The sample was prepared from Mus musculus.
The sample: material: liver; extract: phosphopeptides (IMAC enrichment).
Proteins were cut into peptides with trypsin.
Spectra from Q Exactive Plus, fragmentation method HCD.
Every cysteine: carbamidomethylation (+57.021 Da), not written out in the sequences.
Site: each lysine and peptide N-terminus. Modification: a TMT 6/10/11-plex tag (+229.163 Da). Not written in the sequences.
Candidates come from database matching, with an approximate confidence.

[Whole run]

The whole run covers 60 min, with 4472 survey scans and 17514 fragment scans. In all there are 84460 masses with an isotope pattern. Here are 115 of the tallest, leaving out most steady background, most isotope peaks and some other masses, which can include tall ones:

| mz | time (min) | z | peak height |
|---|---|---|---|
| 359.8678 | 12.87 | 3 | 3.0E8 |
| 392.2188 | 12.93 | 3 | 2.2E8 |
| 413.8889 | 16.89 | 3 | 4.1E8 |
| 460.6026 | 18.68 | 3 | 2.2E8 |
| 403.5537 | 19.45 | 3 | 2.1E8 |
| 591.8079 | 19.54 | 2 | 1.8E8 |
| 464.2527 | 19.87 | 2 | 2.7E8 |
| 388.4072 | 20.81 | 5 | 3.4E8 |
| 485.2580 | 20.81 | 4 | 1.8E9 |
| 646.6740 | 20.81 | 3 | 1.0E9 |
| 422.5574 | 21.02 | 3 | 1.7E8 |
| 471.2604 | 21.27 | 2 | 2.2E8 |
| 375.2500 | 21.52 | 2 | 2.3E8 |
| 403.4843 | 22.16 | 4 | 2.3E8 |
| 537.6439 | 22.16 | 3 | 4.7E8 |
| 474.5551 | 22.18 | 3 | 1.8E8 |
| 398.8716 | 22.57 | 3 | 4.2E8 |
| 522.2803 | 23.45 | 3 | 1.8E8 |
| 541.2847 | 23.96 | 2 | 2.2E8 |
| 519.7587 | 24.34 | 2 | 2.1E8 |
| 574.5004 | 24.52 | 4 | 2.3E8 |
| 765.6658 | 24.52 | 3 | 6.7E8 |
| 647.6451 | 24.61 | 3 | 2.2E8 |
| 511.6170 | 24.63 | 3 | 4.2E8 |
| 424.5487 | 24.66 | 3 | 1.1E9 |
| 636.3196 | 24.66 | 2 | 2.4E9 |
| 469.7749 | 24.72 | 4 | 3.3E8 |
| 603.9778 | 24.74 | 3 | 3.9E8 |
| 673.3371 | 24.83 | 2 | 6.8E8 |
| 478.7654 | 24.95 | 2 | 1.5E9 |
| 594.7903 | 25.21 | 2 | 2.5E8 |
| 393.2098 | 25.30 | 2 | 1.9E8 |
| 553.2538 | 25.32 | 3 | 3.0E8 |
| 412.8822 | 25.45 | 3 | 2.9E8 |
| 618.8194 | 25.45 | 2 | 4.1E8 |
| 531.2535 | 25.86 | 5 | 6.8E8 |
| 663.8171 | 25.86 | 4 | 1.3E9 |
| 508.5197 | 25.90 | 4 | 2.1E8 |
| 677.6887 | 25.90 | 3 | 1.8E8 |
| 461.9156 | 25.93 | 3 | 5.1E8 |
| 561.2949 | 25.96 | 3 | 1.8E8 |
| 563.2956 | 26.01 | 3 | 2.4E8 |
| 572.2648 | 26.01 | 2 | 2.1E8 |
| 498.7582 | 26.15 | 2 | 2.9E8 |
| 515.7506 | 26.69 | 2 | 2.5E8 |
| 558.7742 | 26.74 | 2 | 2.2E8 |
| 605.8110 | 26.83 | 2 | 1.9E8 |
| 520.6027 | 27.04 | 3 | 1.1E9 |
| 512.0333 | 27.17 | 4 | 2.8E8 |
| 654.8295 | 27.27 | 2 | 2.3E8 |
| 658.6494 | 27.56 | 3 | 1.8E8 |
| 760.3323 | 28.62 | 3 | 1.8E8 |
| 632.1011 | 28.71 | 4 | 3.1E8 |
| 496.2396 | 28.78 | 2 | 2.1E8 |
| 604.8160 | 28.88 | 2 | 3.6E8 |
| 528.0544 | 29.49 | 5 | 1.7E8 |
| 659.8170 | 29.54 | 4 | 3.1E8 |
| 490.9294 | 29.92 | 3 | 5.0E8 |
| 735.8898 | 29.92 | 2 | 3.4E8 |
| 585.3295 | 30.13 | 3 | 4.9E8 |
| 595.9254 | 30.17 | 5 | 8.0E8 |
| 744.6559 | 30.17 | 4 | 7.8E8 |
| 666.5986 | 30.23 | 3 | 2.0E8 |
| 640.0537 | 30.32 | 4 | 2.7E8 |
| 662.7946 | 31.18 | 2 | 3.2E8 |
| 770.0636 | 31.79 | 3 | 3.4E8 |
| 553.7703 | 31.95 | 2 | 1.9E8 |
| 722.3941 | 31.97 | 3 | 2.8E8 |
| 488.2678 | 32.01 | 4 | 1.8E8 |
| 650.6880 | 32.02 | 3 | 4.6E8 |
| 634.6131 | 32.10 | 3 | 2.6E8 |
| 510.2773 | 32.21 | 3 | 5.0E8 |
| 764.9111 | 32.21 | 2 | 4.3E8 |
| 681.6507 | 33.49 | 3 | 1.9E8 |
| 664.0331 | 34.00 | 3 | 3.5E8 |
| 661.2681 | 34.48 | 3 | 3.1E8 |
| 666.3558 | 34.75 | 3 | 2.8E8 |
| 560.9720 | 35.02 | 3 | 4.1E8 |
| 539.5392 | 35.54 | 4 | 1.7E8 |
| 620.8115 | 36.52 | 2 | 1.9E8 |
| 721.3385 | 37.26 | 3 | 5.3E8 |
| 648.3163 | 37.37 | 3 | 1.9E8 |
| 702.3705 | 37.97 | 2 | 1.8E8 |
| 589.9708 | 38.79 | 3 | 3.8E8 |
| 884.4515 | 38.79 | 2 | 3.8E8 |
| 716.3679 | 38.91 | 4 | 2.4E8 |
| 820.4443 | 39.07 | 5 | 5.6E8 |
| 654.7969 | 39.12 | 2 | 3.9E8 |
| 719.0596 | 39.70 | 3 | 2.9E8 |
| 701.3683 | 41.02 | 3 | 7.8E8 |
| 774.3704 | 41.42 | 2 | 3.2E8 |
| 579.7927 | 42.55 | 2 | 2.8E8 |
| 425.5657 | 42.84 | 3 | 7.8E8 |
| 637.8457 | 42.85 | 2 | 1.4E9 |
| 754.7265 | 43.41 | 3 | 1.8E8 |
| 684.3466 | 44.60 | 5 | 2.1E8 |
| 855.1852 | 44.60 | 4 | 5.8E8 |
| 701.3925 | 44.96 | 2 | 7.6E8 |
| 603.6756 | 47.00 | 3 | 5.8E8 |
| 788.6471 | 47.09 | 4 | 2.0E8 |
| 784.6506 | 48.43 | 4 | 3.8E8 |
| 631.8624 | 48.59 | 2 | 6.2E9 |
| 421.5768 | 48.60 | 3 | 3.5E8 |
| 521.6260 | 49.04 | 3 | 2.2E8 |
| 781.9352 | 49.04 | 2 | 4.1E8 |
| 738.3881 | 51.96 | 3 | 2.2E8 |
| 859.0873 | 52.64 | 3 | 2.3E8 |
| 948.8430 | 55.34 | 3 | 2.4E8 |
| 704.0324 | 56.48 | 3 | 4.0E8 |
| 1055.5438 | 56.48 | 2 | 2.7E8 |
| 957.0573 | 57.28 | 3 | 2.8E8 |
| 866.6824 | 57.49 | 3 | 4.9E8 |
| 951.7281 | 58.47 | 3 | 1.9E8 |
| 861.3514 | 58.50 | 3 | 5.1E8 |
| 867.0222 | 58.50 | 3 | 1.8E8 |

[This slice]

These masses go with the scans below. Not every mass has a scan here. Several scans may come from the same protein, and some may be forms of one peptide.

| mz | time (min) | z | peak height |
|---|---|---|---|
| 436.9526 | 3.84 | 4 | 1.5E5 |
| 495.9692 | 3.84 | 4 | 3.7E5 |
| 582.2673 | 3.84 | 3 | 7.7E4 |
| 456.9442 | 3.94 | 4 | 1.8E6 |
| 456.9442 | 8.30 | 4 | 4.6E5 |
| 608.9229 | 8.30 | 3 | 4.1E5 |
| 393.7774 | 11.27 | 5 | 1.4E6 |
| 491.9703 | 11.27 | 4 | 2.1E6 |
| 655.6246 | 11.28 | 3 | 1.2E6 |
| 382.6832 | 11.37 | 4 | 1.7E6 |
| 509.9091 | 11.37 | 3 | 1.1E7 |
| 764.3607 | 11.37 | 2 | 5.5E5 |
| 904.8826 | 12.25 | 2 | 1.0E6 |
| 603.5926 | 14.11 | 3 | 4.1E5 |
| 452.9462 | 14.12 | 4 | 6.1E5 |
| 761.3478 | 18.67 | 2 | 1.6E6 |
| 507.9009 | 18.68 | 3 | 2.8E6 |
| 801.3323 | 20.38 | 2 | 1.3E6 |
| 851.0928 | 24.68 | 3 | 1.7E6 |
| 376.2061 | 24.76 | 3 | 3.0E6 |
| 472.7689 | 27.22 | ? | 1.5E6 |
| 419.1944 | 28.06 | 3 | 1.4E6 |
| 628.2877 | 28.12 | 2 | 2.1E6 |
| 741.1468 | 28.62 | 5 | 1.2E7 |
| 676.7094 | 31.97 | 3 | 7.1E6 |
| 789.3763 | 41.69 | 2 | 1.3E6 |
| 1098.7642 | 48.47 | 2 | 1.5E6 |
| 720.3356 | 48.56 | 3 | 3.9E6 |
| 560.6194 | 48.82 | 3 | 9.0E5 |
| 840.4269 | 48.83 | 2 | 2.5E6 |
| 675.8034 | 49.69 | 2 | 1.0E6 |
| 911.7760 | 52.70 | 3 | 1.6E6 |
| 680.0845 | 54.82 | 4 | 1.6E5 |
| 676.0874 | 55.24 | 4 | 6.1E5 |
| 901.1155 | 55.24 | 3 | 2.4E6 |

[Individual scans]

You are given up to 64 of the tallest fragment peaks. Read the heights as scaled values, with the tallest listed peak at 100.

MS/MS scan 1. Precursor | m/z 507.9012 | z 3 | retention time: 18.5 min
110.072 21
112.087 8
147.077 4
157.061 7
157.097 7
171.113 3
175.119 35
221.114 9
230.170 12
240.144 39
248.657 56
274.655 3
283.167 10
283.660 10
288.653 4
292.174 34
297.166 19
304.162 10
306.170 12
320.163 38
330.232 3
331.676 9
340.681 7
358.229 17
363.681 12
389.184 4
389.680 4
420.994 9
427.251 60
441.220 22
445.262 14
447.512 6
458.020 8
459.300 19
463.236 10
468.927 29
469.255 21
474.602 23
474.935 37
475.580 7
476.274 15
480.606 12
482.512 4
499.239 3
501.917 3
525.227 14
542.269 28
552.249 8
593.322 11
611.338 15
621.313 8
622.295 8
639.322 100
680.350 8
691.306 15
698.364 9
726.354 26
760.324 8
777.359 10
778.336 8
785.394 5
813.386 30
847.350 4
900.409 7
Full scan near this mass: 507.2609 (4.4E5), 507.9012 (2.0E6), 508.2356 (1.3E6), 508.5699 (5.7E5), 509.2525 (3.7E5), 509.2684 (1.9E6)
Ions assigned:
175.119	y1
304.162	y2
441.220	y3
221.114	y3++
542.269	y4
639.322	y5
320.163	y5++
726.354	y6
363.681	y6++
813.386	y7
499.239	y9++
358.229	b1
525.227	b2
621.313	y5-H2O
622.295	y5-NH3
427.251	b2-H3PO4
611.338	b4-H3PO4
691.306	b4-H2O
698.364	b5-H3PO4
778.336	b5-H2O
785.394	b6-H3PO4
330.232	a1
110.072	H immonium
112.087	R-NH3 immonium
230.170	whole tag
First choice: QS[Phospho]PSSSPTHER (99%)
From: Choline-phosphate cytidylyltransferase A (Pcyt1a, P49586)

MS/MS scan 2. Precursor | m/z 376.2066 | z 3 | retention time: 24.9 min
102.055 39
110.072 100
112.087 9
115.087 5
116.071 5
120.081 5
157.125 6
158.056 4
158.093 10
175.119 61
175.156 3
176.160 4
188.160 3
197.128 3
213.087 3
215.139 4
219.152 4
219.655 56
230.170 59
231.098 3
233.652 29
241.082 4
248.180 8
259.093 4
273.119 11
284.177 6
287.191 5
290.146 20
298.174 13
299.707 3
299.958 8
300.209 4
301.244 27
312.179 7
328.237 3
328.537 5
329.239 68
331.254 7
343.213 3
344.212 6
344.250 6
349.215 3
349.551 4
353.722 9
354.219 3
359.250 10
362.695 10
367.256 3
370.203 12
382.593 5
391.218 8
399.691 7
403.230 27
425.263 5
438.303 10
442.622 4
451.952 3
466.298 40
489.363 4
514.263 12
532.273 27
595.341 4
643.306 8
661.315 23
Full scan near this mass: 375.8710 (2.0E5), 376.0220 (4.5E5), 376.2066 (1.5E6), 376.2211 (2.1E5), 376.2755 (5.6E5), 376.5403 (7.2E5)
Ions assigned:
175.119	y1
290.146	y2
403.230	y3
532.273	y4
661.315	y5
399.691	y6++
329.239	b1
466.298	b2
233.652	b2++
595.341	b3
298.174	b3++
362.695	b4++
158.093	y1-NH3
273.119	y2-NH3
514.263	y4-H2O
643.306	y5-H2O
301.244	a1
438.303	a2
370.203	prec-H2O+++
231.098	internal EE-CO
241.082	internal EE-H2O
259.093	internal EE
102.055	E immonium
110.072	H immonium
112.087	R-NH3 immonium
230.170	whole tag
First choice: VHEEIDR (90%); else VHEELDR (10%)
From: Cytochrome P450 2A5 (Cyp2a5, P20852) (or a close relative)

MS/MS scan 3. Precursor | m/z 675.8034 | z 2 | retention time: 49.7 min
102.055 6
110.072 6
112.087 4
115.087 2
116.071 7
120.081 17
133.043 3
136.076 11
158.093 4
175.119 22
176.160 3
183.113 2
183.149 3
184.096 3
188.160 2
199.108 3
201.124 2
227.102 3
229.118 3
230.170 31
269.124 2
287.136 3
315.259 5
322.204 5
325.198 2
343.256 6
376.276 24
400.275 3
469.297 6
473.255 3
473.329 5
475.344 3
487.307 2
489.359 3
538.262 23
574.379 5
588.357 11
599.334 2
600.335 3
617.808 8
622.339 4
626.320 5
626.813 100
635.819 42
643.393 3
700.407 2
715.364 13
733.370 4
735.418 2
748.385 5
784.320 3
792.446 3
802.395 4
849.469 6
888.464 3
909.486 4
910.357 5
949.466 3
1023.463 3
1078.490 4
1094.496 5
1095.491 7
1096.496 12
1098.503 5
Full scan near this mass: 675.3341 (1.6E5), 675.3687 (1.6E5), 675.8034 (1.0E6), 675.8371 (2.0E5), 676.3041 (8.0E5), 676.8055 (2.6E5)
Ions assigned:
175.119	y1
538.262	y4
784.320	y6
343.256	b1
400.275	b2
158.093	y1-NH3
287.136	y2-NH3
469.297	b3-H3PO4
600.335	b4-H3PO4
715.364	b5-H3PO4
802.395	b6-H3PO4
949.466	b7-H3PO4
315.259	a1
626.813	prec-H3PO4++
102.055	E immonium
112.087	R-NH3 immonium
120.081	F immonium
230.170	whole tag
First choice: LGS[Phospho]MDSFER (99%)
From: TBC1 domain family member 4 (Tbc1d4, Q8BYJ6)

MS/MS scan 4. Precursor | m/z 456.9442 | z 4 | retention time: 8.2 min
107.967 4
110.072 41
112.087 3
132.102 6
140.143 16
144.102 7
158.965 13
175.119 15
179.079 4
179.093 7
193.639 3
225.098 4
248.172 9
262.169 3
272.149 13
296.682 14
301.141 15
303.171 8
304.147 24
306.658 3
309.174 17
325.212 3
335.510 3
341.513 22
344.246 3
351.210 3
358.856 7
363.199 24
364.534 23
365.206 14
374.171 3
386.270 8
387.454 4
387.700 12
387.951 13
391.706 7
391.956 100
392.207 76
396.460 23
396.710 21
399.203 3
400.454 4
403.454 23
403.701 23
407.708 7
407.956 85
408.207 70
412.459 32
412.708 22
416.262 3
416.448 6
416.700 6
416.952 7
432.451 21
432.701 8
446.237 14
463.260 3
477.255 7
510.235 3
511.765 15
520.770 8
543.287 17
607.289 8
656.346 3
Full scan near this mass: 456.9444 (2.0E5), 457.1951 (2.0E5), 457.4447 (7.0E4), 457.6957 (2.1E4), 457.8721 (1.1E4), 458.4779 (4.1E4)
Ions assigned:
175.119	y1
363.199	y3
510.235	y4
607.289	y5
304.147	y5++
386.270	b1
193.639	b1++
262.169	b2++
446.237	y4-CH4SO
543.287	y5-CH4SO
272.149	y5-CH4SO++
296.682	b3-H3PO4++
365.206	b4-H3PO4++
477.255	b6-H3PO4++
432.451	prec-H3PO4++++
110.072	H immonium
112.087	R-NH3 immonium
432.701	prec-H3PO4++++ 13C
First choice: RHS[Phospho]HSHS[Phospho]PM[Oxidation]STR (85%); else RHSHS[Phospho]HS[Phospho]PM[Oxidation]STR (10%)
From: Transformer-2 protein homolog beta (Tra2b, P62996)

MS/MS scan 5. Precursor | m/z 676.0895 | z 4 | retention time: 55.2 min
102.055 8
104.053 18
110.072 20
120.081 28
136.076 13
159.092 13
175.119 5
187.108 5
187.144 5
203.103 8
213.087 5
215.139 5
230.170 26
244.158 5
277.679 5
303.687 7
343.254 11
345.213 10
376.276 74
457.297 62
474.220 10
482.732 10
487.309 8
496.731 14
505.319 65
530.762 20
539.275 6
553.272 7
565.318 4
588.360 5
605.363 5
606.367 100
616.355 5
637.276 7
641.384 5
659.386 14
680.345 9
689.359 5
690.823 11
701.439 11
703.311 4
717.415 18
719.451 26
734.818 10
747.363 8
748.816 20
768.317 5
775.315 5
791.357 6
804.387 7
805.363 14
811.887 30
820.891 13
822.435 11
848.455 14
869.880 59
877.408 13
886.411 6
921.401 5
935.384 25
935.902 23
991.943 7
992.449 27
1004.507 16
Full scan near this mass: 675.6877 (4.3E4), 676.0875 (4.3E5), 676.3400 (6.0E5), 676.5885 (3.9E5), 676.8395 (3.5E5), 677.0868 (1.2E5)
Ions assigned:
376.276	y1
505.319	y2
606.367	y3
303.687	y3++
719.451	y4
343.254	b1
457.297	b2
717.415	b4
848.455	b5
748.816	b10++
805.363	b11++
869.880	b12++
991.943	b14++
487.309	y2-H2O
244.158	y2-H2O++
588.360	y3-H2O
701.439	y4-H2O
1004.507	b7-H3PO4
820.891	b12-H3PO4++
886.411	b13-H3PO4++
187.144	internal LT-CO
215.139	internal LT
637.276	internal PCHIE
768.317	internal PCHIEM
102.055	E immonium
104.053	M immonium
110.072	H immonium
136.076	Y immonium
230.170	whole tag
First choice: INPYMSS[Phospho]PCHIEMILTEK (80%); else INPYMS[Phospho]SPCHIEMILTEK (15%)
From: Large ribosomal subunit protein uL22 (Rpl17, Q9CPR4)

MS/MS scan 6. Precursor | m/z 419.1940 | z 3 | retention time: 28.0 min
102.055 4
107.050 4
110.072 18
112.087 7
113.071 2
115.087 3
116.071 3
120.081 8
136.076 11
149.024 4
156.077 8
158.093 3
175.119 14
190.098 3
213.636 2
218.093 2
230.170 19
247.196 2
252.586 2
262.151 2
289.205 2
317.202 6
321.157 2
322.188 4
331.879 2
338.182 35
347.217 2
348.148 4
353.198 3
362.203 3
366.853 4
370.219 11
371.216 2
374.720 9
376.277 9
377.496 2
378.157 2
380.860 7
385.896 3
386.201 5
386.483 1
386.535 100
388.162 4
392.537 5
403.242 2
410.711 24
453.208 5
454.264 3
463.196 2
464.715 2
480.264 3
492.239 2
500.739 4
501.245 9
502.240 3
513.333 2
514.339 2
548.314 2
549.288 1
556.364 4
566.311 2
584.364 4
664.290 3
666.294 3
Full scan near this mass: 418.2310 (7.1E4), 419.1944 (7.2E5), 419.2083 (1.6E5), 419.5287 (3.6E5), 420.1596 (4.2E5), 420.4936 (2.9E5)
Ions assigned:
175.119	y1
338.182	y2
453.208	y3
317.202	b1
480.264	b2
158.093	y1-NH3
321.157	y2-NH3
549.288	b3-H3PO4
353.198	b4-H3PO4++
410.711	b5-H3PO4++
492.239	b6-H3PO4++
289.205	a1
386.535	prec-H3PO4+++
112.087	R-NH3 immonium
136.076	Y immonium
230.170	whole tag
First choice: SYS[Phospho]RDYR (98%)
From: Transformer-2 protein homolog beta (Tra2b, P62996)

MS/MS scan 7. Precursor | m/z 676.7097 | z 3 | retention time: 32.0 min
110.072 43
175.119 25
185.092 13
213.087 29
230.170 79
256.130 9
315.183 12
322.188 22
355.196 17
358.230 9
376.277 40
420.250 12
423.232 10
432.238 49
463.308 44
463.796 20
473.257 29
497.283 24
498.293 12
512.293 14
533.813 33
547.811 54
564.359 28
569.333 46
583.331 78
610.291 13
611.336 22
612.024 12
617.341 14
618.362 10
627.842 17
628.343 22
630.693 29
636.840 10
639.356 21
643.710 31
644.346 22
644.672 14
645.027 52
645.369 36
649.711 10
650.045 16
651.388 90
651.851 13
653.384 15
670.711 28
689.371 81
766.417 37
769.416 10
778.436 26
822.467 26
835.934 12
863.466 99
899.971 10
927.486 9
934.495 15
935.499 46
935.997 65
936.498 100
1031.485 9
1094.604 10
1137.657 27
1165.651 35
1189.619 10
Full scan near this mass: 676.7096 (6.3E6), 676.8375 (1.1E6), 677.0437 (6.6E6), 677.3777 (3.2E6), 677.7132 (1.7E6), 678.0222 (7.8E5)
Ions assigned:
376.277	y1
463.308	y2
564.359	y3
651.388	y4
766.417	y5
863.466	y6
432.238	y6++
934.495	y7
1189.619	y10
651.851	y11++
778.436	y13++
358.230	b1
473.257	b2
315.183	b3++
420.250	b5++
512.293	b7++
1094.604	b8
547.811	b8++
1165.651	b9
583.331	b9++
689.371	b11++
423.232	y6-H2O++
355.196	b4-NH3++
822.467	b5-NH3
1137.657	a9
670.711	prec-H2O+++
185.092	internal PS
213.087	internal PD
256.130	internal PSA
230.170	whole tag
First choice: QDRPLPSAAPDSTSK (99%)
From: Sterol O-acyltransferase 2 (Soat2, O88908)

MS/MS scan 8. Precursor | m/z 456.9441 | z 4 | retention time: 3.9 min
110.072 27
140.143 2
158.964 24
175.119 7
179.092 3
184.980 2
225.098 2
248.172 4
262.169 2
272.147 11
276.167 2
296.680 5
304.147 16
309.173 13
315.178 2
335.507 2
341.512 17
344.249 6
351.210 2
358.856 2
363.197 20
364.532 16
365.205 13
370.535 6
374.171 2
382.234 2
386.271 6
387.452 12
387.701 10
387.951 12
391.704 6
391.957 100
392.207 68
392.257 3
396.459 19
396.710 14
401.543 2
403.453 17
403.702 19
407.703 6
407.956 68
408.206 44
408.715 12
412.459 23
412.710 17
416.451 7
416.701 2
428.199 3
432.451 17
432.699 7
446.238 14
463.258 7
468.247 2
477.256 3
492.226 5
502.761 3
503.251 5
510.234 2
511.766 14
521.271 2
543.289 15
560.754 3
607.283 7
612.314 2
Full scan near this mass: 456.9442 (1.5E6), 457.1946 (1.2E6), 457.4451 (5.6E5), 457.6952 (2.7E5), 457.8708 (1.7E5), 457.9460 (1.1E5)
The same precursor as scan 4, but 4 min earlier. The peaks in common include scan 4's b1, b2++, y1, y3, y4, y5 and y5++.
Ions assigned:
175.119	y1
276.167	y2
363.197	y3
510.234	y4
607.283	y5
304.147	y5++
386.271	b1
262.169	b2++
446.238	y4-CH4SO
492.226	y4-H2O
543.289	y5-CH4SO
272.147	y5-CH4SO++
296.680	b3-H3PO4++
365.205	b4-H3PO4++
477.256	b6-H3PO4++
560.754	b7-H3PO4++
432.451	prec-H3PO4++++
110.072	H immonium
432.699	prec-H3PO4++++ 13C
First choice: RHS[Phospho]HSHS[Phospho]PM[Oxidation]STR (80%); else RHS[Phospho]HS[Phospho]HSPM[Oxidation]STR (10%); else RHSHS[Phospho]HS[Phospho]PM[Oxidation]STR (5%)
From: Transformer-2 protein homolog beta (Tra2b, P62996)

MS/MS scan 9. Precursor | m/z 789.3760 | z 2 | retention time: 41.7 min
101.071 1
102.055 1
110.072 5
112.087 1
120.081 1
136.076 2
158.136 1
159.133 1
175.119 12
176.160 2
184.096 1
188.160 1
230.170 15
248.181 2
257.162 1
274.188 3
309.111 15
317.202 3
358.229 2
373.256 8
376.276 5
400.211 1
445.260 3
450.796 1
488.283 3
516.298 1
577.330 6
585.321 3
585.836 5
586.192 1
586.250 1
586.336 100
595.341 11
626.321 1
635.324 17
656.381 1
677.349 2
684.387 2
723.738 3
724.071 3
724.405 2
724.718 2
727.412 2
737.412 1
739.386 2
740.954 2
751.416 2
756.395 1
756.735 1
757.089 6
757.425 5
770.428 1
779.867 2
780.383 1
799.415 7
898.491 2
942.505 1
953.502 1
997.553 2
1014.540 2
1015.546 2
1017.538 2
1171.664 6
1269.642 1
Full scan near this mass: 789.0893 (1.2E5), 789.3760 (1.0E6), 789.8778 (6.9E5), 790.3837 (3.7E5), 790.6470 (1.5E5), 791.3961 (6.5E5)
Ions assigned: no ion series assigned
First choice: unidentified

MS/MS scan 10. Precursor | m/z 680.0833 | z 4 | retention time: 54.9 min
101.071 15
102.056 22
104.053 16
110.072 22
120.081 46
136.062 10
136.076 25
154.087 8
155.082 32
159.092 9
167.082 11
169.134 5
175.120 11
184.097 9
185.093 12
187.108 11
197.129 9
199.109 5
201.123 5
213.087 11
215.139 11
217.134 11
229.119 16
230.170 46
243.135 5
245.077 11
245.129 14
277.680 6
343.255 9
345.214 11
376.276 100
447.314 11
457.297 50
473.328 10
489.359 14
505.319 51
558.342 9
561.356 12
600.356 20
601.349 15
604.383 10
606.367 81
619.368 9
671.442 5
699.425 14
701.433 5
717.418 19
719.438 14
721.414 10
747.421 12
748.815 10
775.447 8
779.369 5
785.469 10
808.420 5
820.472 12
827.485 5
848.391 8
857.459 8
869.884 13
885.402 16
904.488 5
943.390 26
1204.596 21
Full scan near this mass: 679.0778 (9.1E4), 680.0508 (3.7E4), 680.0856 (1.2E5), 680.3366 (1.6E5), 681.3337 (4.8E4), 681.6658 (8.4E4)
Ions assigned:
376.276	y1
505.319	y2
606.367	y3
719.438	y4
808.420	y11++
343.255	b1
457.297	b2
717.418	b4
748.815	b10++
869.884	b12++
943.390	b13++
701.433	y4-H2O
197.129	internal LT-H2O
215.139	internal LT
243.135	internal IE
102.056	E immonium
104.053	M immonium
110.072	H immonium
136.076	Y immonium
230.170	whole tag
First choice: INPYMSS[Phospho]PCHIEM[Oxidation]ILTEK (75%); else INPYMS[Phospho]SPCHIEM[Oxidation]ILTEK (20%)
From: Large ribosomal subunit protein uL22 (Rpl17, Q9CPR4)
Likely also present: YTLNVLEDLGEGQK/3 at m/z 679.72, with y3 561.356, b4 721.414, y5 747.421, b5 820.472

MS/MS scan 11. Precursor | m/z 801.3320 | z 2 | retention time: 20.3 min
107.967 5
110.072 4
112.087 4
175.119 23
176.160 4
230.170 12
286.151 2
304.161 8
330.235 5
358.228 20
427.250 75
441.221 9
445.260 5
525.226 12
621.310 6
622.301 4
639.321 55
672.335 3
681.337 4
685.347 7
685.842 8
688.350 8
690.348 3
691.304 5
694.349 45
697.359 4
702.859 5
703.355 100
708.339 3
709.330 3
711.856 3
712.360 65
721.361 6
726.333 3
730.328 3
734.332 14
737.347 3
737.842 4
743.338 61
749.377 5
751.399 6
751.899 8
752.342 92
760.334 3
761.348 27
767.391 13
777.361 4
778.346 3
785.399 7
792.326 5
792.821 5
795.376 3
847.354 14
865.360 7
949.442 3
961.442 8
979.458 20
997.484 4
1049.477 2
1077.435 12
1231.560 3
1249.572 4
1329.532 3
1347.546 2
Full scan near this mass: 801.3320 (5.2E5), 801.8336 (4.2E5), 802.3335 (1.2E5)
Relative to scan 1, this peptide measures about 79.97 Da heavier. Shared peaks include scan 1's b1, b2, y1, y2, y3 and y5.
Ions assigned:
175.119	y1
304.161	y2
441.221	y3
639.321	y5
1077.435	y9
358.228	b1
525.226	b2
286.151	y2-H2O
621.310	y5-H2O
708.339	y6-H3PO4
795.376	y7-H3PO4
979.458	y9-H3PO4
427.250	b2-H3PO4
691.304	b4-H2O
865.360	b6-H3PO4
330.235	a1
752.342	prec-H3PO4++
792.326	prec-H2O++
792.821	prec-NH3++
110.072	H immonium
112.087	R-NH3 immonium
230.170	whole tag
First choice: QS[Phospho]PSSS[Phospho]PTHER (75%); else QS[Phospho]PS[Phospho]SSPTHER (10%); else QS[Phospho]PSS[Phospho]SPTHER (10%)
From: Choline-phosphate cytidylyltransferase A (Pcyt1a, P49586)

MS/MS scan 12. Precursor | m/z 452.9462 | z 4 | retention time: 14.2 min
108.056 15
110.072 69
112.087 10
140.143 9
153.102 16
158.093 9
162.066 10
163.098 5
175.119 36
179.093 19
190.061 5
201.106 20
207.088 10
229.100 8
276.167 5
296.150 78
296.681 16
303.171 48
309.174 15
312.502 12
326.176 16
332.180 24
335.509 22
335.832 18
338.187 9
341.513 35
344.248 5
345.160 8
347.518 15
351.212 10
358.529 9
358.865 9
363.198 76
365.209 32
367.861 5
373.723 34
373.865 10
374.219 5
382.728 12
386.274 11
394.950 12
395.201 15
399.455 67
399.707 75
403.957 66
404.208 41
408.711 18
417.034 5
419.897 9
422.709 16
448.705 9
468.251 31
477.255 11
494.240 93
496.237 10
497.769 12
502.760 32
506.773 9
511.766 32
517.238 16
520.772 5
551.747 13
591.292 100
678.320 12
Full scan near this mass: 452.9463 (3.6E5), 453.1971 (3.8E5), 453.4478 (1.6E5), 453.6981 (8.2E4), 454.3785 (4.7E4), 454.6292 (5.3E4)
Compared with scan 4, the neutral mass is about 15.99 Da lighter. Shared peaks include scan 4's b1, y1 and y3. Moved by the same mass, divided by the ion's charge: that scan's y4 to 494.240, y5 to 591.292, y5++ to 296.150.
Ions assigned:
175.119	y1
276.167	y2
363.198	y3
494.240	y4
591.292	y5
296.150	y5++
678.320	y6
386.274	b1
158.093	y1-NH3
296.681	b3-H3PO4++
365.209	b4-H3PO4++
448.705	b5-H3PO4++
517.238	b6-H3PO4++
110.072	H immonium
112.087	R-NH3 immonium
First choice: RHS[Phospho]HS[Phospho]HSPMSTR (90%); else RHS[Phospho]HSHS[Phospho]PMSTR (5%)
From: Transformer-2 protein homolog beta (Tra2b, P62996)

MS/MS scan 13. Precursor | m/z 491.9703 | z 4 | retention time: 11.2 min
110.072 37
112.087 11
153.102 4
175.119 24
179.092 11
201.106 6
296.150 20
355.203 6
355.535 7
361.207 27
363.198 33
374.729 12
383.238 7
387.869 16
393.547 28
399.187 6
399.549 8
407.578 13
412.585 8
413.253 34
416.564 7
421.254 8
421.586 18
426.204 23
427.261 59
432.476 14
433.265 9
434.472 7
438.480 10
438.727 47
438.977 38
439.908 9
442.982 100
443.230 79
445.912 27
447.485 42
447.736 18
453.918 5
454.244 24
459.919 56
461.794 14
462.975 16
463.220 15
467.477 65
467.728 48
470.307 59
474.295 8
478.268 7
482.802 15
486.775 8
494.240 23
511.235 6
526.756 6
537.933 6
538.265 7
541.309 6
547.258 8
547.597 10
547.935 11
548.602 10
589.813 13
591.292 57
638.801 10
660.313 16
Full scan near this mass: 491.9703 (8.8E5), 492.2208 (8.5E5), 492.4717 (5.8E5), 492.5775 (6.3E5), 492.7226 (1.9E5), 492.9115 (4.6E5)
Compared with scan 12, the neutral mass is about 156.10 Da heavier. Recurring here: scan 12's y1, y3, y4, y5 and y5++.
Ions assigned:
175.119	y1
363.198	y3
494.240	y4
591.292	y5
296.150	y5++
660.313	y6-H3PO4
399.187	y7-H3PO4++
511.235	y9-H3PO4++
374.729	b4-H3PO4++
486.775	b6-H3PO4++
526.756	b6-H2O++
638.801	b8-H3PO4++
467.477	prec-H3PO4++++
110.072	H immonium
112.087	R-NH3 immonium
467.728	prec-H3PO4++++ 13C
First choice: RRHS[Phospho]HSHS[Phospho]PMSTR (85%); else RRHSHS[Phospho]HS[Phospho]PMSTR (10%)
From: Transformer-2 protein homolog beta (Tra2b, P62996)

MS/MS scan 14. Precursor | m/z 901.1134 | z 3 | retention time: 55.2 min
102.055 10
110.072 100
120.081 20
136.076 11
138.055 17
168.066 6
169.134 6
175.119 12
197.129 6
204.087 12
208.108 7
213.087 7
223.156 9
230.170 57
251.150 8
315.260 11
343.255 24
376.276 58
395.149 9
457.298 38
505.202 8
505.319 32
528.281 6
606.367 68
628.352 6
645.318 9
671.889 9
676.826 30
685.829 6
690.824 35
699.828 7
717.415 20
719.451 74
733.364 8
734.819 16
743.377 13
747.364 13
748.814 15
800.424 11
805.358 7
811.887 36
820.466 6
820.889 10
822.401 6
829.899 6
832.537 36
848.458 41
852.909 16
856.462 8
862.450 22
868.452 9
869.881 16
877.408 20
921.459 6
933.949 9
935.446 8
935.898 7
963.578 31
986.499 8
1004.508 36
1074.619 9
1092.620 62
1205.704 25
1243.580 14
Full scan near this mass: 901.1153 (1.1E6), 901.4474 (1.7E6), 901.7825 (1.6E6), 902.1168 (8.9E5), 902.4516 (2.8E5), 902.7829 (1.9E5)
Ions assigned:
376.276	y1
505.319	y2
606.367	y3
719.451	y4
832.537	y5
963.578	y6
1092.620	y7
1205.704	y8
671.889	y9++
800.424	y11++
343.255	b1
457.298	b2
717.415	b4
848.458	b5
748.814	b10++
805.358	b11++
869.881	b12++
1004.508	b7-H3PO4
699.828	b10-H3PO4++
820.889	b12-H3PO4++
315.260	a1
820.466	a5
868.452	prec-H3PO4+++
223.156	internal HI-CO
251.150	internal HI
395.149	internal PCH
102.055	E immonium
110.072	H immonium
136.076	Y immonium
230.170	whole tag
First choice: INPYMSS[Phospho]PCHIEMILTEK (85%); else INPYMS[Phospho]SPCHIEMILTEK (10%)
From: Large ribosomal subunit protein uL22 (Rpl17, Q9CPR4)

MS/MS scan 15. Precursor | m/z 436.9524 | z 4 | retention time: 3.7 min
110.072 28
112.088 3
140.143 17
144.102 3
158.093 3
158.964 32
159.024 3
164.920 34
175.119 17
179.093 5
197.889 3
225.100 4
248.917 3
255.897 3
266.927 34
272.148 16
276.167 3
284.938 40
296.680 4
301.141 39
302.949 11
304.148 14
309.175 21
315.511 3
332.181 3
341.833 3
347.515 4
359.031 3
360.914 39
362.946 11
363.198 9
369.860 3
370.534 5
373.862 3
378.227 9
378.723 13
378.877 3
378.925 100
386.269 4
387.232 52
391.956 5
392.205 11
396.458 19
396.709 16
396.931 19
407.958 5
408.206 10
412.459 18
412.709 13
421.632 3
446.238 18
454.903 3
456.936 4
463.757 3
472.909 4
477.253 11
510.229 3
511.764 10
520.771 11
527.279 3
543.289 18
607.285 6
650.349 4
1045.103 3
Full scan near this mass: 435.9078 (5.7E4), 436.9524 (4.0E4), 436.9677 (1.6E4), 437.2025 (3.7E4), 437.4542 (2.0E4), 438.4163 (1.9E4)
Against scan 4, the neutral mass is about 79.97 Da lighter. Shared peaks include that scan's b1, y1, y3, y4, y5 and y5++.
Ions assigned:
175.119	y1
276.167	y2
363.198	y3
510.229	y4
607.285	y5
304.148	y5++
386.269	b1
158.093	y1-NH3
446.238	y4-CH4SO
543.289	y5-CH4SO
272.148	y5-CH4SO++
296.680	b3-H3PO4++
477.253	b6-H3PO4++
520.771	b7-H3PO4++
412.459	prec-H3PO4++++
110.072	H immonium
112.088	R-NH3 immonium
412.709	prec-H3PO4++++ 13C
First choice: RHS[Phospho]HSHSPM[Oxidation]STR (85%); else RHSHS[Phospho]HSPM[Oxidation]STR (10%)
From: Transformer-2 protein homolog beta (Tra2b, P62996)

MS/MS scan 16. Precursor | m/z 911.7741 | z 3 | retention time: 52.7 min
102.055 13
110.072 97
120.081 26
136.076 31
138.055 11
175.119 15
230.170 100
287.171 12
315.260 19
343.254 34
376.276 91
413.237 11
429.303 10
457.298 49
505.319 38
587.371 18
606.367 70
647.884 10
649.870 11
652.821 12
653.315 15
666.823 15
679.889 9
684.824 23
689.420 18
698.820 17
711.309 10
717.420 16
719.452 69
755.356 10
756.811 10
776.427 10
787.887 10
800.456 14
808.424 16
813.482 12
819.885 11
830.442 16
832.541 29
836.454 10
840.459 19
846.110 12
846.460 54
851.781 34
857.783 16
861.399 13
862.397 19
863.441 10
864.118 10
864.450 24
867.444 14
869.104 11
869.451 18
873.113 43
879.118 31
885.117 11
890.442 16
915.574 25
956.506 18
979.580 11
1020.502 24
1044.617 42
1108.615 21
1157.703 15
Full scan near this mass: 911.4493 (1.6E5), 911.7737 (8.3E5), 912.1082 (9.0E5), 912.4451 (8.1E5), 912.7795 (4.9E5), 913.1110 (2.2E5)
Relative to scan 14, this peptide measures about 31.98 Da heavier. The peaks in common include scan 14's b1, b2, b4, y1, y2, y3, y4 and y5.
Ions assigned:
376.276	y1
505.319	y2
606.367	y3
719.452	y4
832.541	y5
979.580	y6
1108.615	y7
679.889	y9++
808.424	y11++
343.254	b1
457.298	b2
717.420	b4
864.450	b5
756.811	b10++
915.574	y6-CH4SO
1044.617	y7-CH4SO
1157.703	y8-CH4SO
647.884	y9-CH4SO++
776.427	y11-CH4SO++
800.456	b5-CH4SO
1020.502	b7-H3PO4
315.260	a1
429.303	a2
689.420	a4
836.454	a5
879.118	prec-H3PO4+++
890.442	prec-CH4SO+++
102.055	E immonium
110.072	H immonium
136.076	Y immonium
230.170	whole tag
First choice: INPYM[Oxidation]SS[Phospho]PCHIEM[Oxidation]ILTEK (75%); else INPYM[Oxidation]S[Phospho]SPCHIEM[Oxidation]ILTEK (25%)
From: Large ribosomal subunit protein uL22 (Rpl17, Q9CPR4)

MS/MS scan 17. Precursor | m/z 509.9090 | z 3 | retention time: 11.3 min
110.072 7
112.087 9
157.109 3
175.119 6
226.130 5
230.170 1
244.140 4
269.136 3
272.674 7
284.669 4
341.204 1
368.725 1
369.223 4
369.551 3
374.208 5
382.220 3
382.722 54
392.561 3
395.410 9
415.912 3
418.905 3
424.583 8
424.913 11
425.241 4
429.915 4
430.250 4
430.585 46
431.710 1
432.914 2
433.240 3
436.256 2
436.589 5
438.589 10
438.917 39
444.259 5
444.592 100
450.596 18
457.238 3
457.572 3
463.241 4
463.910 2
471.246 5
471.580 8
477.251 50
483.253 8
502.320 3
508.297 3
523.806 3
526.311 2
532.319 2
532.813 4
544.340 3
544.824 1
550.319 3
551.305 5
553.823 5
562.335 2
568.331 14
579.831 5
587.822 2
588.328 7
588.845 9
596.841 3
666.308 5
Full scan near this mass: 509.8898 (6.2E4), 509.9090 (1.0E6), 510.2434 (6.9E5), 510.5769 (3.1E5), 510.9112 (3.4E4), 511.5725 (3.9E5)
Ions assigned:
175.119	y1
666.308	y5
544.340	b3
272.674	b3++
341.204	b4++
431.710	b5++
157.109	y1-H2O
244.140	y2-H3PO4
568.331	y5-H3PO4
284.669	y5-H3PO4++
382.722	b5-H3PO4++
477.251	prec-H3PO4+++
110.072	H immonium
112.087	R-NH3 immonium
230.170	whole tag
First choice: SARHT[Phospho]PARS[Phospho]R (99%)
From: Transformer-2 protein homolog beta (Tra2b, P62996)

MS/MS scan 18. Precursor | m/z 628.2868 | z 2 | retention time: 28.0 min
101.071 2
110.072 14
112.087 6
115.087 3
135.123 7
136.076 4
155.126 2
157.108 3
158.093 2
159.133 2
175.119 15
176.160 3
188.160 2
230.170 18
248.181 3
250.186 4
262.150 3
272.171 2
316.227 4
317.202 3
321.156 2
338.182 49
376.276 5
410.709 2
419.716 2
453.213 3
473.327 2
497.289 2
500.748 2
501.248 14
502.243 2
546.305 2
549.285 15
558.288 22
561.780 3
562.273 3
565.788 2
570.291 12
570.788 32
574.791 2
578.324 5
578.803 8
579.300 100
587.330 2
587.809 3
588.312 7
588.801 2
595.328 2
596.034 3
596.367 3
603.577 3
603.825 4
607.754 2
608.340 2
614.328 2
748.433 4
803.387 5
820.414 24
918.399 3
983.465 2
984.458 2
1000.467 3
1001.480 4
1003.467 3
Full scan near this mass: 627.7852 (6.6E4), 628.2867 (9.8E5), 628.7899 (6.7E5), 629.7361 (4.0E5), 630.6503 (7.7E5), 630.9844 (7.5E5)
The same neutral mass as scan 6, in a different charge state and at about the same time. Shared peaks include that scan's b1, y1, y2 and y3.
Ions assigned:
175.119	y1
338.182	y2
453.213	y3
317.202	b1
918.399	b5
157.108	y1-H2O
158.093	y1-NH3
321.156	y2-NH3
549.285	b3-H3PO4
820.414	b5-H3PO4
410.709	b5-H3PO4++
983.465	b6-H3PO4
579.300	prec-H3PO4++
112.087	R-NH3 immonium
136.076	Y immonium
230.170	whole tag
First choice: SYS[Phospho]RDYR (95%)
From: Transformer-2 protein homolog beta (Tra2b, P62996)

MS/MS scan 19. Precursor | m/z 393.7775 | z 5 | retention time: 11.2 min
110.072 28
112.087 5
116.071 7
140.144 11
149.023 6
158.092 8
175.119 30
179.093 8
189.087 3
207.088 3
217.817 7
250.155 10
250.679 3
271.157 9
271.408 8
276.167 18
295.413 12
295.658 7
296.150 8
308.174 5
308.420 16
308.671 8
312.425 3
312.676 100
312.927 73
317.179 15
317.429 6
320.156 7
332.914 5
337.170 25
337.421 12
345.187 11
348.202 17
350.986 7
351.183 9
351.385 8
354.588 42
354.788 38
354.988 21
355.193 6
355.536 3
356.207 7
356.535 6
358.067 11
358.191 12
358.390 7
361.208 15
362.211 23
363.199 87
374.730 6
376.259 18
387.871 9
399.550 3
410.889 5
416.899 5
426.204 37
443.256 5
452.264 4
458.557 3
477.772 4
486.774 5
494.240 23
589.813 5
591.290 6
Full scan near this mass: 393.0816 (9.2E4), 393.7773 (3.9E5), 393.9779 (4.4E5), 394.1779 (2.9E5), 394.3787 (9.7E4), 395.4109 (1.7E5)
Same neutral mass as scan 13, at another charge and at about the same time. The peaks in common include that scan's y1, y3, y4, y5 and y5++.
Ions assigned:
175.119	y1
276.167	y2
363.199	y3
494.240	y4
591.290	y5
296.150	y5++
158.092	y1-NH3
345.187	y3-H2O
374.730	b4-H3PO4++
443.256	b5-H3PO4++
486.774	b6-H3PO4++
110.072	H immonium
112.087	R-NH3 immonium
First choice: RRHS[Phospho]HSHS[Phospho]PMSTR (80%); else RRHSHS[Phospho]HS[Phospho]PMSTR (15%)
From: Transformer-2 protein homolog beta (Tra2b, P62996)

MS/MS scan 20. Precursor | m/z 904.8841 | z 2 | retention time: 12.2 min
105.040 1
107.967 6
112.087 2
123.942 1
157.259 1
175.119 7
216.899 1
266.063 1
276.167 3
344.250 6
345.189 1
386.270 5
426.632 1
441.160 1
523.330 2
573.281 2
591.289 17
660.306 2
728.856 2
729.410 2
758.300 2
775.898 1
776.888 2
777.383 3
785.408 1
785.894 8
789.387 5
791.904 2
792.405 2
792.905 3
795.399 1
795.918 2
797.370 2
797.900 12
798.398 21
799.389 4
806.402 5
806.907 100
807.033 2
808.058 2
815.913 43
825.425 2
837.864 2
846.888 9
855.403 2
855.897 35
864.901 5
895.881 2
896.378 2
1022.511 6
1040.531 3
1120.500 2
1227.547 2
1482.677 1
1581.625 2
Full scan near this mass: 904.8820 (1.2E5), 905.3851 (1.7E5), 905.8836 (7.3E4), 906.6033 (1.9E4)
The same neutral mass as scan 12, in a different charge state, but 2 min earlier. A modification may sit on another residue here, which would move the fragments between the two sites. Shared peaks include scan 12's b1, y1, y2 and y5.
Ions assigned:
175.119	y1
276.167	y2
591.289	y5
758.300	y6
386.270	b1
523.330	b2
345.189	y3-H2O
573.281	y5-H2O
660.306	y6-H3PO4
797.370	y7-H3PO4
729.410	b4-H3PO4
1120.500	b7-H3PO4
855.897	prec-H3PO4++
895.881	prec-H2O++
896.378	prec-NH3++
112.087	R-NH3 immonium
First choice: RHS[Phospho]HSHS[Phospho]PMSTR (60%); else RHSHS[Phospho]HS[Phospho]PMSTR (20%); else RHS[Phospho]HSHSPMS[Phospho]TR (10%)
From: Transformer-2 protein homolog beta (Tra2b, P62996)

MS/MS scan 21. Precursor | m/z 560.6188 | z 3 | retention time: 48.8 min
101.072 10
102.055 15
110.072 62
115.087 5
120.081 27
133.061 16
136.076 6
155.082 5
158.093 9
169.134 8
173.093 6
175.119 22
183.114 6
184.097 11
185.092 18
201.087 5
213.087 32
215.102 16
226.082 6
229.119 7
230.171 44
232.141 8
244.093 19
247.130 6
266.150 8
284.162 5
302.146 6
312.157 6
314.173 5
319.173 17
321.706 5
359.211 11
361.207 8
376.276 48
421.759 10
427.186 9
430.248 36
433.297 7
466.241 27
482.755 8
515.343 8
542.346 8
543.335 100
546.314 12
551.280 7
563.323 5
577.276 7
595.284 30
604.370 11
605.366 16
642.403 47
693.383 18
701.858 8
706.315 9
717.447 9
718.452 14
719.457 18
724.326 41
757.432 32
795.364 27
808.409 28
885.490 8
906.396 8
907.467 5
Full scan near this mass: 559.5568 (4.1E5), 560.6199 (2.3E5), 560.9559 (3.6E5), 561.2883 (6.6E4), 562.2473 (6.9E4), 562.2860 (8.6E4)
Ions assigned:
175.119	y1
232.141	y2
319.173	y3
466.241	y4
595.284	y5
724.326	y6
795.364	y7
359.211	b1
430.248	b2
543.335	b3
642.403	b4
757.432	b5
885.490	b6
158.093	y1-NH3
302.146	y3-NH3
577.276	y5-H2O
706.315	y6-H2O
906.396	y8-NH3
515.343	a3
173.093	internal AE-CO
201.087	internal AE
215.102	internal VD
244.093	internal DQ
101.072	Q immonium
102.055	E immonium
120.081	F immonium
230.171	whole tag
First choice: EALVDQAEEFSGR (99%)
From: Cytochrome P450 2A5 (Cyp2a5, P20852) (or a close relative)

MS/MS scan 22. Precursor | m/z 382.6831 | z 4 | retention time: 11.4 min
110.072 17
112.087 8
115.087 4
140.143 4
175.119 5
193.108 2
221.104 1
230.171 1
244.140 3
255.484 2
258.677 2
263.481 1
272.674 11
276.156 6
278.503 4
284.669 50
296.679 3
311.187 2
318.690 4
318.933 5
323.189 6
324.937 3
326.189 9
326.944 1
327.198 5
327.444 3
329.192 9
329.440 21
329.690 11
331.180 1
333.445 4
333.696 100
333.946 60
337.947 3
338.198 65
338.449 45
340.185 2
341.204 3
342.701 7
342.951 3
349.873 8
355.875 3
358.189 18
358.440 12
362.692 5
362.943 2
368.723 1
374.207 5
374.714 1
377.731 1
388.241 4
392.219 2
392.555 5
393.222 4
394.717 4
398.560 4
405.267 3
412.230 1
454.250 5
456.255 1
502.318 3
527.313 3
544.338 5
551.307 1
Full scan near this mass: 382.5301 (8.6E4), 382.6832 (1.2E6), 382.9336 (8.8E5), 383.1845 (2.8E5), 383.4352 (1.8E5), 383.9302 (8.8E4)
Same neutral mass as scan 17, at another charge and at about the same time. Shared peaks include that scan's b3, b3++, b4++ and y1.
Ions assigned:
175.119	y1
388.241	b2
544.338	b3
272.674	b3++
341.204	b4++
244.140	y2-H3PO4
284.669	y5-H3PO4++
527.313	b3-NH3
358.189	prec-H3PO4++++
110.072	H immonium
112.087	R-NH3 immonium
230.171	whole tag
358.440	prec-H3PO4++++ 13C
First choice: SARHT[Phospho]PARS[Phospho]R (98%)
From: Transformer-2 protein homolog beta (Tra2b, P62996)

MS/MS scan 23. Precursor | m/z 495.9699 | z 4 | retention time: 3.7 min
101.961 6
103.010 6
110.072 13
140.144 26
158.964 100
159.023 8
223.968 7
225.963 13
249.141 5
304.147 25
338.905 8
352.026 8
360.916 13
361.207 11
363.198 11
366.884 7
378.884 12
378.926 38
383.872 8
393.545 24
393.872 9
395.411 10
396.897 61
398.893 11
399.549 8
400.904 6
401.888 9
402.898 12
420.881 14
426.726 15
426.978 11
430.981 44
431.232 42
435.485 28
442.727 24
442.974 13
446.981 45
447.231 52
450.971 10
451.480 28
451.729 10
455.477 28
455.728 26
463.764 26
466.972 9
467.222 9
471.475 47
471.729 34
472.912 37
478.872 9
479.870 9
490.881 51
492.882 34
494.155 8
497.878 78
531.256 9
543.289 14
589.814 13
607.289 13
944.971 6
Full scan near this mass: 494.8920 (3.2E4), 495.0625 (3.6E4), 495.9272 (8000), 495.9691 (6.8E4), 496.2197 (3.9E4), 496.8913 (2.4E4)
Ions assigned:
363.198	y3
607.289	y5
304.147	y5++
543.289	y5-CH4SO
471.475	prec-H3PO4++++
110.072	H immonium
471.729	prec-H3PO4++++ 13C
First choice: RRHSHS[Phospho]HS[Phospho]PM[Oxidation]STR (25%); else RRHS[Phospho]HSHS[Phospho]PM[Oxidation]STR (20%); else RRHS[Phospho]HS[Phospho]HSPM[Oxidation]STR (10%)
From: Transformer-2 protein homolog beta (Tra2b, P62996), if the peptide is right

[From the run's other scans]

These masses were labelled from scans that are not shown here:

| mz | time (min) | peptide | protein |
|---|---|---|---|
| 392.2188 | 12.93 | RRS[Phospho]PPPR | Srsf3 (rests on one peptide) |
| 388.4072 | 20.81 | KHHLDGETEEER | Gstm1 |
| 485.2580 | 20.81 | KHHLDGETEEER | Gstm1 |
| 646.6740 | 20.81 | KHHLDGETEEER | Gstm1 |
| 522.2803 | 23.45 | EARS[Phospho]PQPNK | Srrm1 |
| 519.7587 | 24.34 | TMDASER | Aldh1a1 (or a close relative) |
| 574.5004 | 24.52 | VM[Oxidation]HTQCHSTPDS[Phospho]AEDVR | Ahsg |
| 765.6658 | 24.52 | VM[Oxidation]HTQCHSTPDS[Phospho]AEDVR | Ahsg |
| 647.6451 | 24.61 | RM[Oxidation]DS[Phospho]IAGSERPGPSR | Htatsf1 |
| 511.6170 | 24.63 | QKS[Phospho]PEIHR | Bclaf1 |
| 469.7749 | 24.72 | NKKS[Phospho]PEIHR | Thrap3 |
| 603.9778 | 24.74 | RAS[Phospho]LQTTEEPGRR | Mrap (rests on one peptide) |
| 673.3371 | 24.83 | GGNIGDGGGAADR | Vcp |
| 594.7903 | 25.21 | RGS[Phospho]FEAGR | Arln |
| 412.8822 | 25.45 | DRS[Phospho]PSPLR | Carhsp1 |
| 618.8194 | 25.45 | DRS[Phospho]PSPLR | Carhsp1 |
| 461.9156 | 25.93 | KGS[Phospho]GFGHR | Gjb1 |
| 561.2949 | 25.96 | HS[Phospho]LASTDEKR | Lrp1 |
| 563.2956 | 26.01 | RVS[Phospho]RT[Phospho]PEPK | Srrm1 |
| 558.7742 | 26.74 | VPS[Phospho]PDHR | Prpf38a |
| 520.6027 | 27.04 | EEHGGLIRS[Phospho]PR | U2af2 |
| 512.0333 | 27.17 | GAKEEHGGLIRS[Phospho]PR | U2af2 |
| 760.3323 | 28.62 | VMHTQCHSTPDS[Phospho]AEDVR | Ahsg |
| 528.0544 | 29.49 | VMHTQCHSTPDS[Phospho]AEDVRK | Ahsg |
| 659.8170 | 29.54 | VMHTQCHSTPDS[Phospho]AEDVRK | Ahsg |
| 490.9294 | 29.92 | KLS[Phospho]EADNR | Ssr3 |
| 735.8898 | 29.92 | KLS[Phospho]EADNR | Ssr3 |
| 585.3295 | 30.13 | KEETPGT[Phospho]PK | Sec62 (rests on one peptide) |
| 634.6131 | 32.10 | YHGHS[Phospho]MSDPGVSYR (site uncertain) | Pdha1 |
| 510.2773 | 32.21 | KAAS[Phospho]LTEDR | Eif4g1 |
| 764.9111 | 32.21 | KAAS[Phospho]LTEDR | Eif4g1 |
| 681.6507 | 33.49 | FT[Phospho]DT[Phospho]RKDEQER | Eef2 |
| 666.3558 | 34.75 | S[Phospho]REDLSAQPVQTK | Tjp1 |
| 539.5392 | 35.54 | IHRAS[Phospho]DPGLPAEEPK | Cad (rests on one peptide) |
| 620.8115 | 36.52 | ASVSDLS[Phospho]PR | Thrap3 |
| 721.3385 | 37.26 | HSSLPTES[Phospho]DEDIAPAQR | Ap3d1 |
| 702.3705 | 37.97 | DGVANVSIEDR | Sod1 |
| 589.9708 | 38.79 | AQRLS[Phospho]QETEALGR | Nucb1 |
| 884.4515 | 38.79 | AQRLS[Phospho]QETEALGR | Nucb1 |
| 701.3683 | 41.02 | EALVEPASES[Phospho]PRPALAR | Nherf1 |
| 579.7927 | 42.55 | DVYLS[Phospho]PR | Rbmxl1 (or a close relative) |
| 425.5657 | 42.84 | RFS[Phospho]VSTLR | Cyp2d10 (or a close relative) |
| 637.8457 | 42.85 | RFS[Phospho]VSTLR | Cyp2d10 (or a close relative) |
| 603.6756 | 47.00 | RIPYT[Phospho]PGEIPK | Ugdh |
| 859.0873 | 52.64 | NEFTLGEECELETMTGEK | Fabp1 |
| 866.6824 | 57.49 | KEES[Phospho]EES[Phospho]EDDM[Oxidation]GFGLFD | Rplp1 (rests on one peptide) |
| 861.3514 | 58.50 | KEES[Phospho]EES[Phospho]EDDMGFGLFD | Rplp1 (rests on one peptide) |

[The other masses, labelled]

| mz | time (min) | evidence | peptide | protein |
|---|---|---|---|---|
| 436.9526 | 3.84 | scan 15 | RHS[Phospho]HSHSPM[Oxidation]STR (site uncertain) | Tra2b |
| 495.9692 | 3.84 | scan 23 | RRHSHS[Phospho]HS[Phospho]PM[Oxidation]STR (only a guess) | Tra2b, if the peptide is right |
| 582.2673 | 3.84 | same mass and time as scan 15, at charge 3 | RHS[Phospho]HSHSPM[Oxidation]STR (site uncertain) | Tra2b |
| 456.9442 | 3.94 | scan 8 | RHS[Phospho]HSHS[Phospho]PM[Oxidation]STR (site uncertain) | Tra2b |
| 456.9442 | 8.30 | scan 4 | RHS[Phospho]HSHS[Phospho]PM[Oxidation]STR (site uncertain) | Tra2b |
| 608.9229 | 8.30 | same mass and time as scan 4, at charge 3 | RHS[Phospho]HSHS[Phospho]PM[Oxidation]STR (site uncertain) | Tra2b |
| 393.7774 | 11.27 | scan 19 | RRHS[Phospho]HSHS[Phospho]PMSTR (site uncertain) | Tra2b |
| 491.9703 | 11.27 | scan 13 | RRHS[Phospho]HSHS[Phospho]PMSTR (site uncertain) | Tra2b |
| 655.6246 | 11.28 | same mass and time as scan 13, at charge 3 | RRHS[Phospho]HSHS[Phospho]PMSTR (site uncertain) | Tra2b |
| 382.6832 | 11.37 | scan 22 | SARHT[Phospho]PARS[Phospho]R | Tra2b |
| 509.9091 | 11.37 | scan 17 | SARHT[Phospho]PARS[Phospho]R | Tra2b |
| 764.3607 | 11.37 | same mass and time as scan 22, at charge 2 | SARHT[Phospho]PARS[Phospho]R | Tra2b |
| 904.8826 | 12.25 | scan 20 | RHS[Phospho]HSHS[Phospho]PMSTR (site uncertain) | Tra2b |
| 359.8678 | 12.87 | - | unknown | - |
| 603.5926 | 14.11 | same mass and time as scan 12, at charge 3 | RHS[Phospho]HS[Phospho]HSPMSTR (site uncertain) | Tra2b |
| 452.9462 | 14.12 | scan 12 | RHS[Phospho]HS[Phospho]HSPMSTR (site uncertain) | Tra2b |
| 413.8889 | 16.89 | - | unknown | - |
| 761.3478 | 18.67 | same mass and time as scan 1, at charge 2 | QS[Phospho]PSSSPTHER | Pcyt1a |
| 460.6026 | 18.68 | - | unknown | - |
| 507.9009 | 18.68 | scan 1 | QS[Phospho]PSSSPTHER | Pcyt1a |
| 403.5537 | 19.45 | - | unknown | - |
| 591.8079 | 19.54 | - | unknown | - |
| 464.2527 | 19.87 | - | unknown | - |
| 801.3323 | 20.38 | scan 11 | QS[Phospho]PSSS[Phospho]PTHER (site uncertain) | Pcyt1a |
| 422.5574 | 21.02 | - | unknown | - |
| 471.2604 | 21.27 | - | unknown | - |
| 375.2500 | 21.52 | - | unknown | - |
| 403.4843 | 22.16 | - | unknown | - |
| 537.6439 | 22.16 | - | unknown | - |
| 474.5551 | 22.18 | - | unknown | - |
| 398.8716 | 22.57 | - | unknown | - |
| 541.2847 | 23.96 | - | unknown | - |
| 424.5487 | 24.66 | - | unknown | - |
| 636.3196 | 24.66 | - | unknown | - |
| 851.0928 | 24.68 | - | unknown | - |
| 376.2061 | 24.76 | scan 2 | VHEEIDR | Cyp2a5 (or a close relative) |
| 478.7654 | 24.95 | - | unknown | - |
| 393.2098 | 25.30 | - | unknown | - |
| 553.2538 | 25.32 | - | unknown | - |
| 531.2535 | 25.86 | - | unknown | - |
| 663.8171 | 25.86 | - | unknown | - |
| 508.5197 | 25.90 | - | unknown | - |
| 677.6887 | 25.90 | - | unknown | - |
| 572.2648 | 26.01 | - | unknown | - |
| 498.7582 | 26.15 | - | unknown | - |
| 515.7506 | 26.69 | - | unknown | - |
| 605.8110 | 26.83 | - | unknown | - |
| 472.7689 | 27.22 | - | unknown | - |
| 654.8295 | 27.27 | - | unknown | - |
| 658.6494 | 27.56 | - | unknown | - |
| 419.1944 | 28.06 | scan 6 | SYS[Phospho]RDYR | Tra2b |
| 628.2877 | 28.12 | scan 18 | SYS[Phospho]RDYR | Tra2b |
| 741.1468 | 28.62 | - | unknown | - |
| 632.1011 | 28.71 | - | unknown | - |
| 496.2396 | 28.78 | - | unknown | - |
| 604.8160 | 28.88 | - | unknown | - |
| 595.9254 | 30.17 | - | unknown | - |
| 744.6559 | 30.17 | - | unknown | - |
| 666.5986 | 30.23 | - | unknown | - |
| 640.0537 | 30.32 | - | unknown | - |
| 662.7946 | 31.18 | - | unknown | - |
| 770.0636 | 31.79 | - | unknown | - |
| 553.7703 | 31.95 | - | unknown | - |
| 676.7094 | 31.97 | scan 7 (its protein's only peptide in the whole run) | QDRPLPSAAPDSTSK | Soat2 (rests on one peptide) |
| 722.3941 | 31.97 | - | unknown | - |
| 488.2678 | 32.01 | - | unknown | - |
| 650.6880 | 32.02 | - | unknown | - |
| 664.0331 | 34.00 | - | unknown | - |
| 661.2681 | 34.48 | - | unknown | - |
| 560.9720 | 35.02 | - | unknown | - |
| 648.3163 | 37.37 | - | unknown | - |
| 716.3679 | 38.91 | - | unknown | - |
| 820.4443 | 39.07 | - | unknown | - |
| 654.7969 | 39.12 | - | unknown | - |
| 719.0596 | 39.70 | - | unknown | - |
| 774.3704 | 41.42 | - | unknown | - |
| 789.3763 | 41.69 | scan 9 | unknown | - |
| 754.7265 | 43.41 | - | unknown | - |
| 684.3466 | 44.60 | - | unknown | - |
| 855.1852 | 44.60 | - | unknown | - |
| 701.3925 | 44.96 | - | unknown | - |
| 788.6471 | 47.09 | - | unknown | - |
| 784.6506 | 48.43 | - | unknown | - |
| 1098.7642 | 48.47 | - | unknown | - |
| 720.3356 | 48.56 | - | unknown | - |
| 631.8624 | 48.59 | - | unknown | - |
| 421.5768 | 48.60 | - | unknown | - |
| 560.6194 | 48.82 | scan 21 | EALVDQAEEFSGR | Cyp2a5 (or a close relative) |
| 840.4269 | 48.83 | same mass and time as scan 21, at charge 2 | EALVDQAEEFSGR | Cyp2a5 (or a close relative) |
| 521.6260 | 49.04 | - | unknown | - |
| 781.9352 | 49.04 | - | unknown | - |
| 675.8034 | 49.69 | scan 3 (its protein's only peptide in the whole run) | LGS[Phospho]MDSFER | Tbc1d4 (rests on one peptide) |
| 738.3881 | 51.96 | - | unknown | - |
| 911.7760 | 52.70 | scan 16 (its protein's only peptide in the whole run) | INPYM[Oxidation]SS[Phospho]PCHIEM[Oxidation]ILTEK (site uncertain) | Rpl17 (rests on one peptide) |
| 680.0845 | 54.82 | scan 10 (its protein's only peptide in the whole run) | INPYMSS[Phospho]PCHIEM[Oxidation]ILTEK (site uncertain) | Rpl17 (rests on one peptide) |
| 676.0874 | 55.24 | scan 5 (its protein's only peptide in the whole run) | INPYMSS[Phospho]PCHIEMILTEK (site uncertain) | Rpl17 (rests on one peptide) |
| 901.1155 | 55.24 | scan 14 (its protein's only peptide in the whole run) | INPYMSS[Phospho]PCHIEMILTEK (site uncertain) | Rpl17 (rests on one peptide) |
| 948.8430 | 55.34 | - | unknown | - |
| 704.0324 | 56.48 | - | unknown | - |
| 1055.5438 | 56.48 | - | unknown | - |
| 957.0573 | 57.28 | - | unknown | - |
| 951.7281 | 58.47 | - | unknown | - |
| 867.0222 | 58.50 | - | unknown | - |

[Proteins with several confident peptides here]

- Scans 2 and 21: 2 peptides of Cytochrome P450 2A5 (Cyp2a5, P20852). These scans cover residues 89-101 and 327-333 of its 494 residues. Each could also come from a close relative.
- Scans 4, 6, 8, 12, 13, 15, 17, 18, 19, 20 and 22: 4 peptides of Transformer-2 protein homolog beta (Tra2b, P62996). These scans cover residues 29-38 and 85-104 of its 288 residues. Scan 23 may belong here too.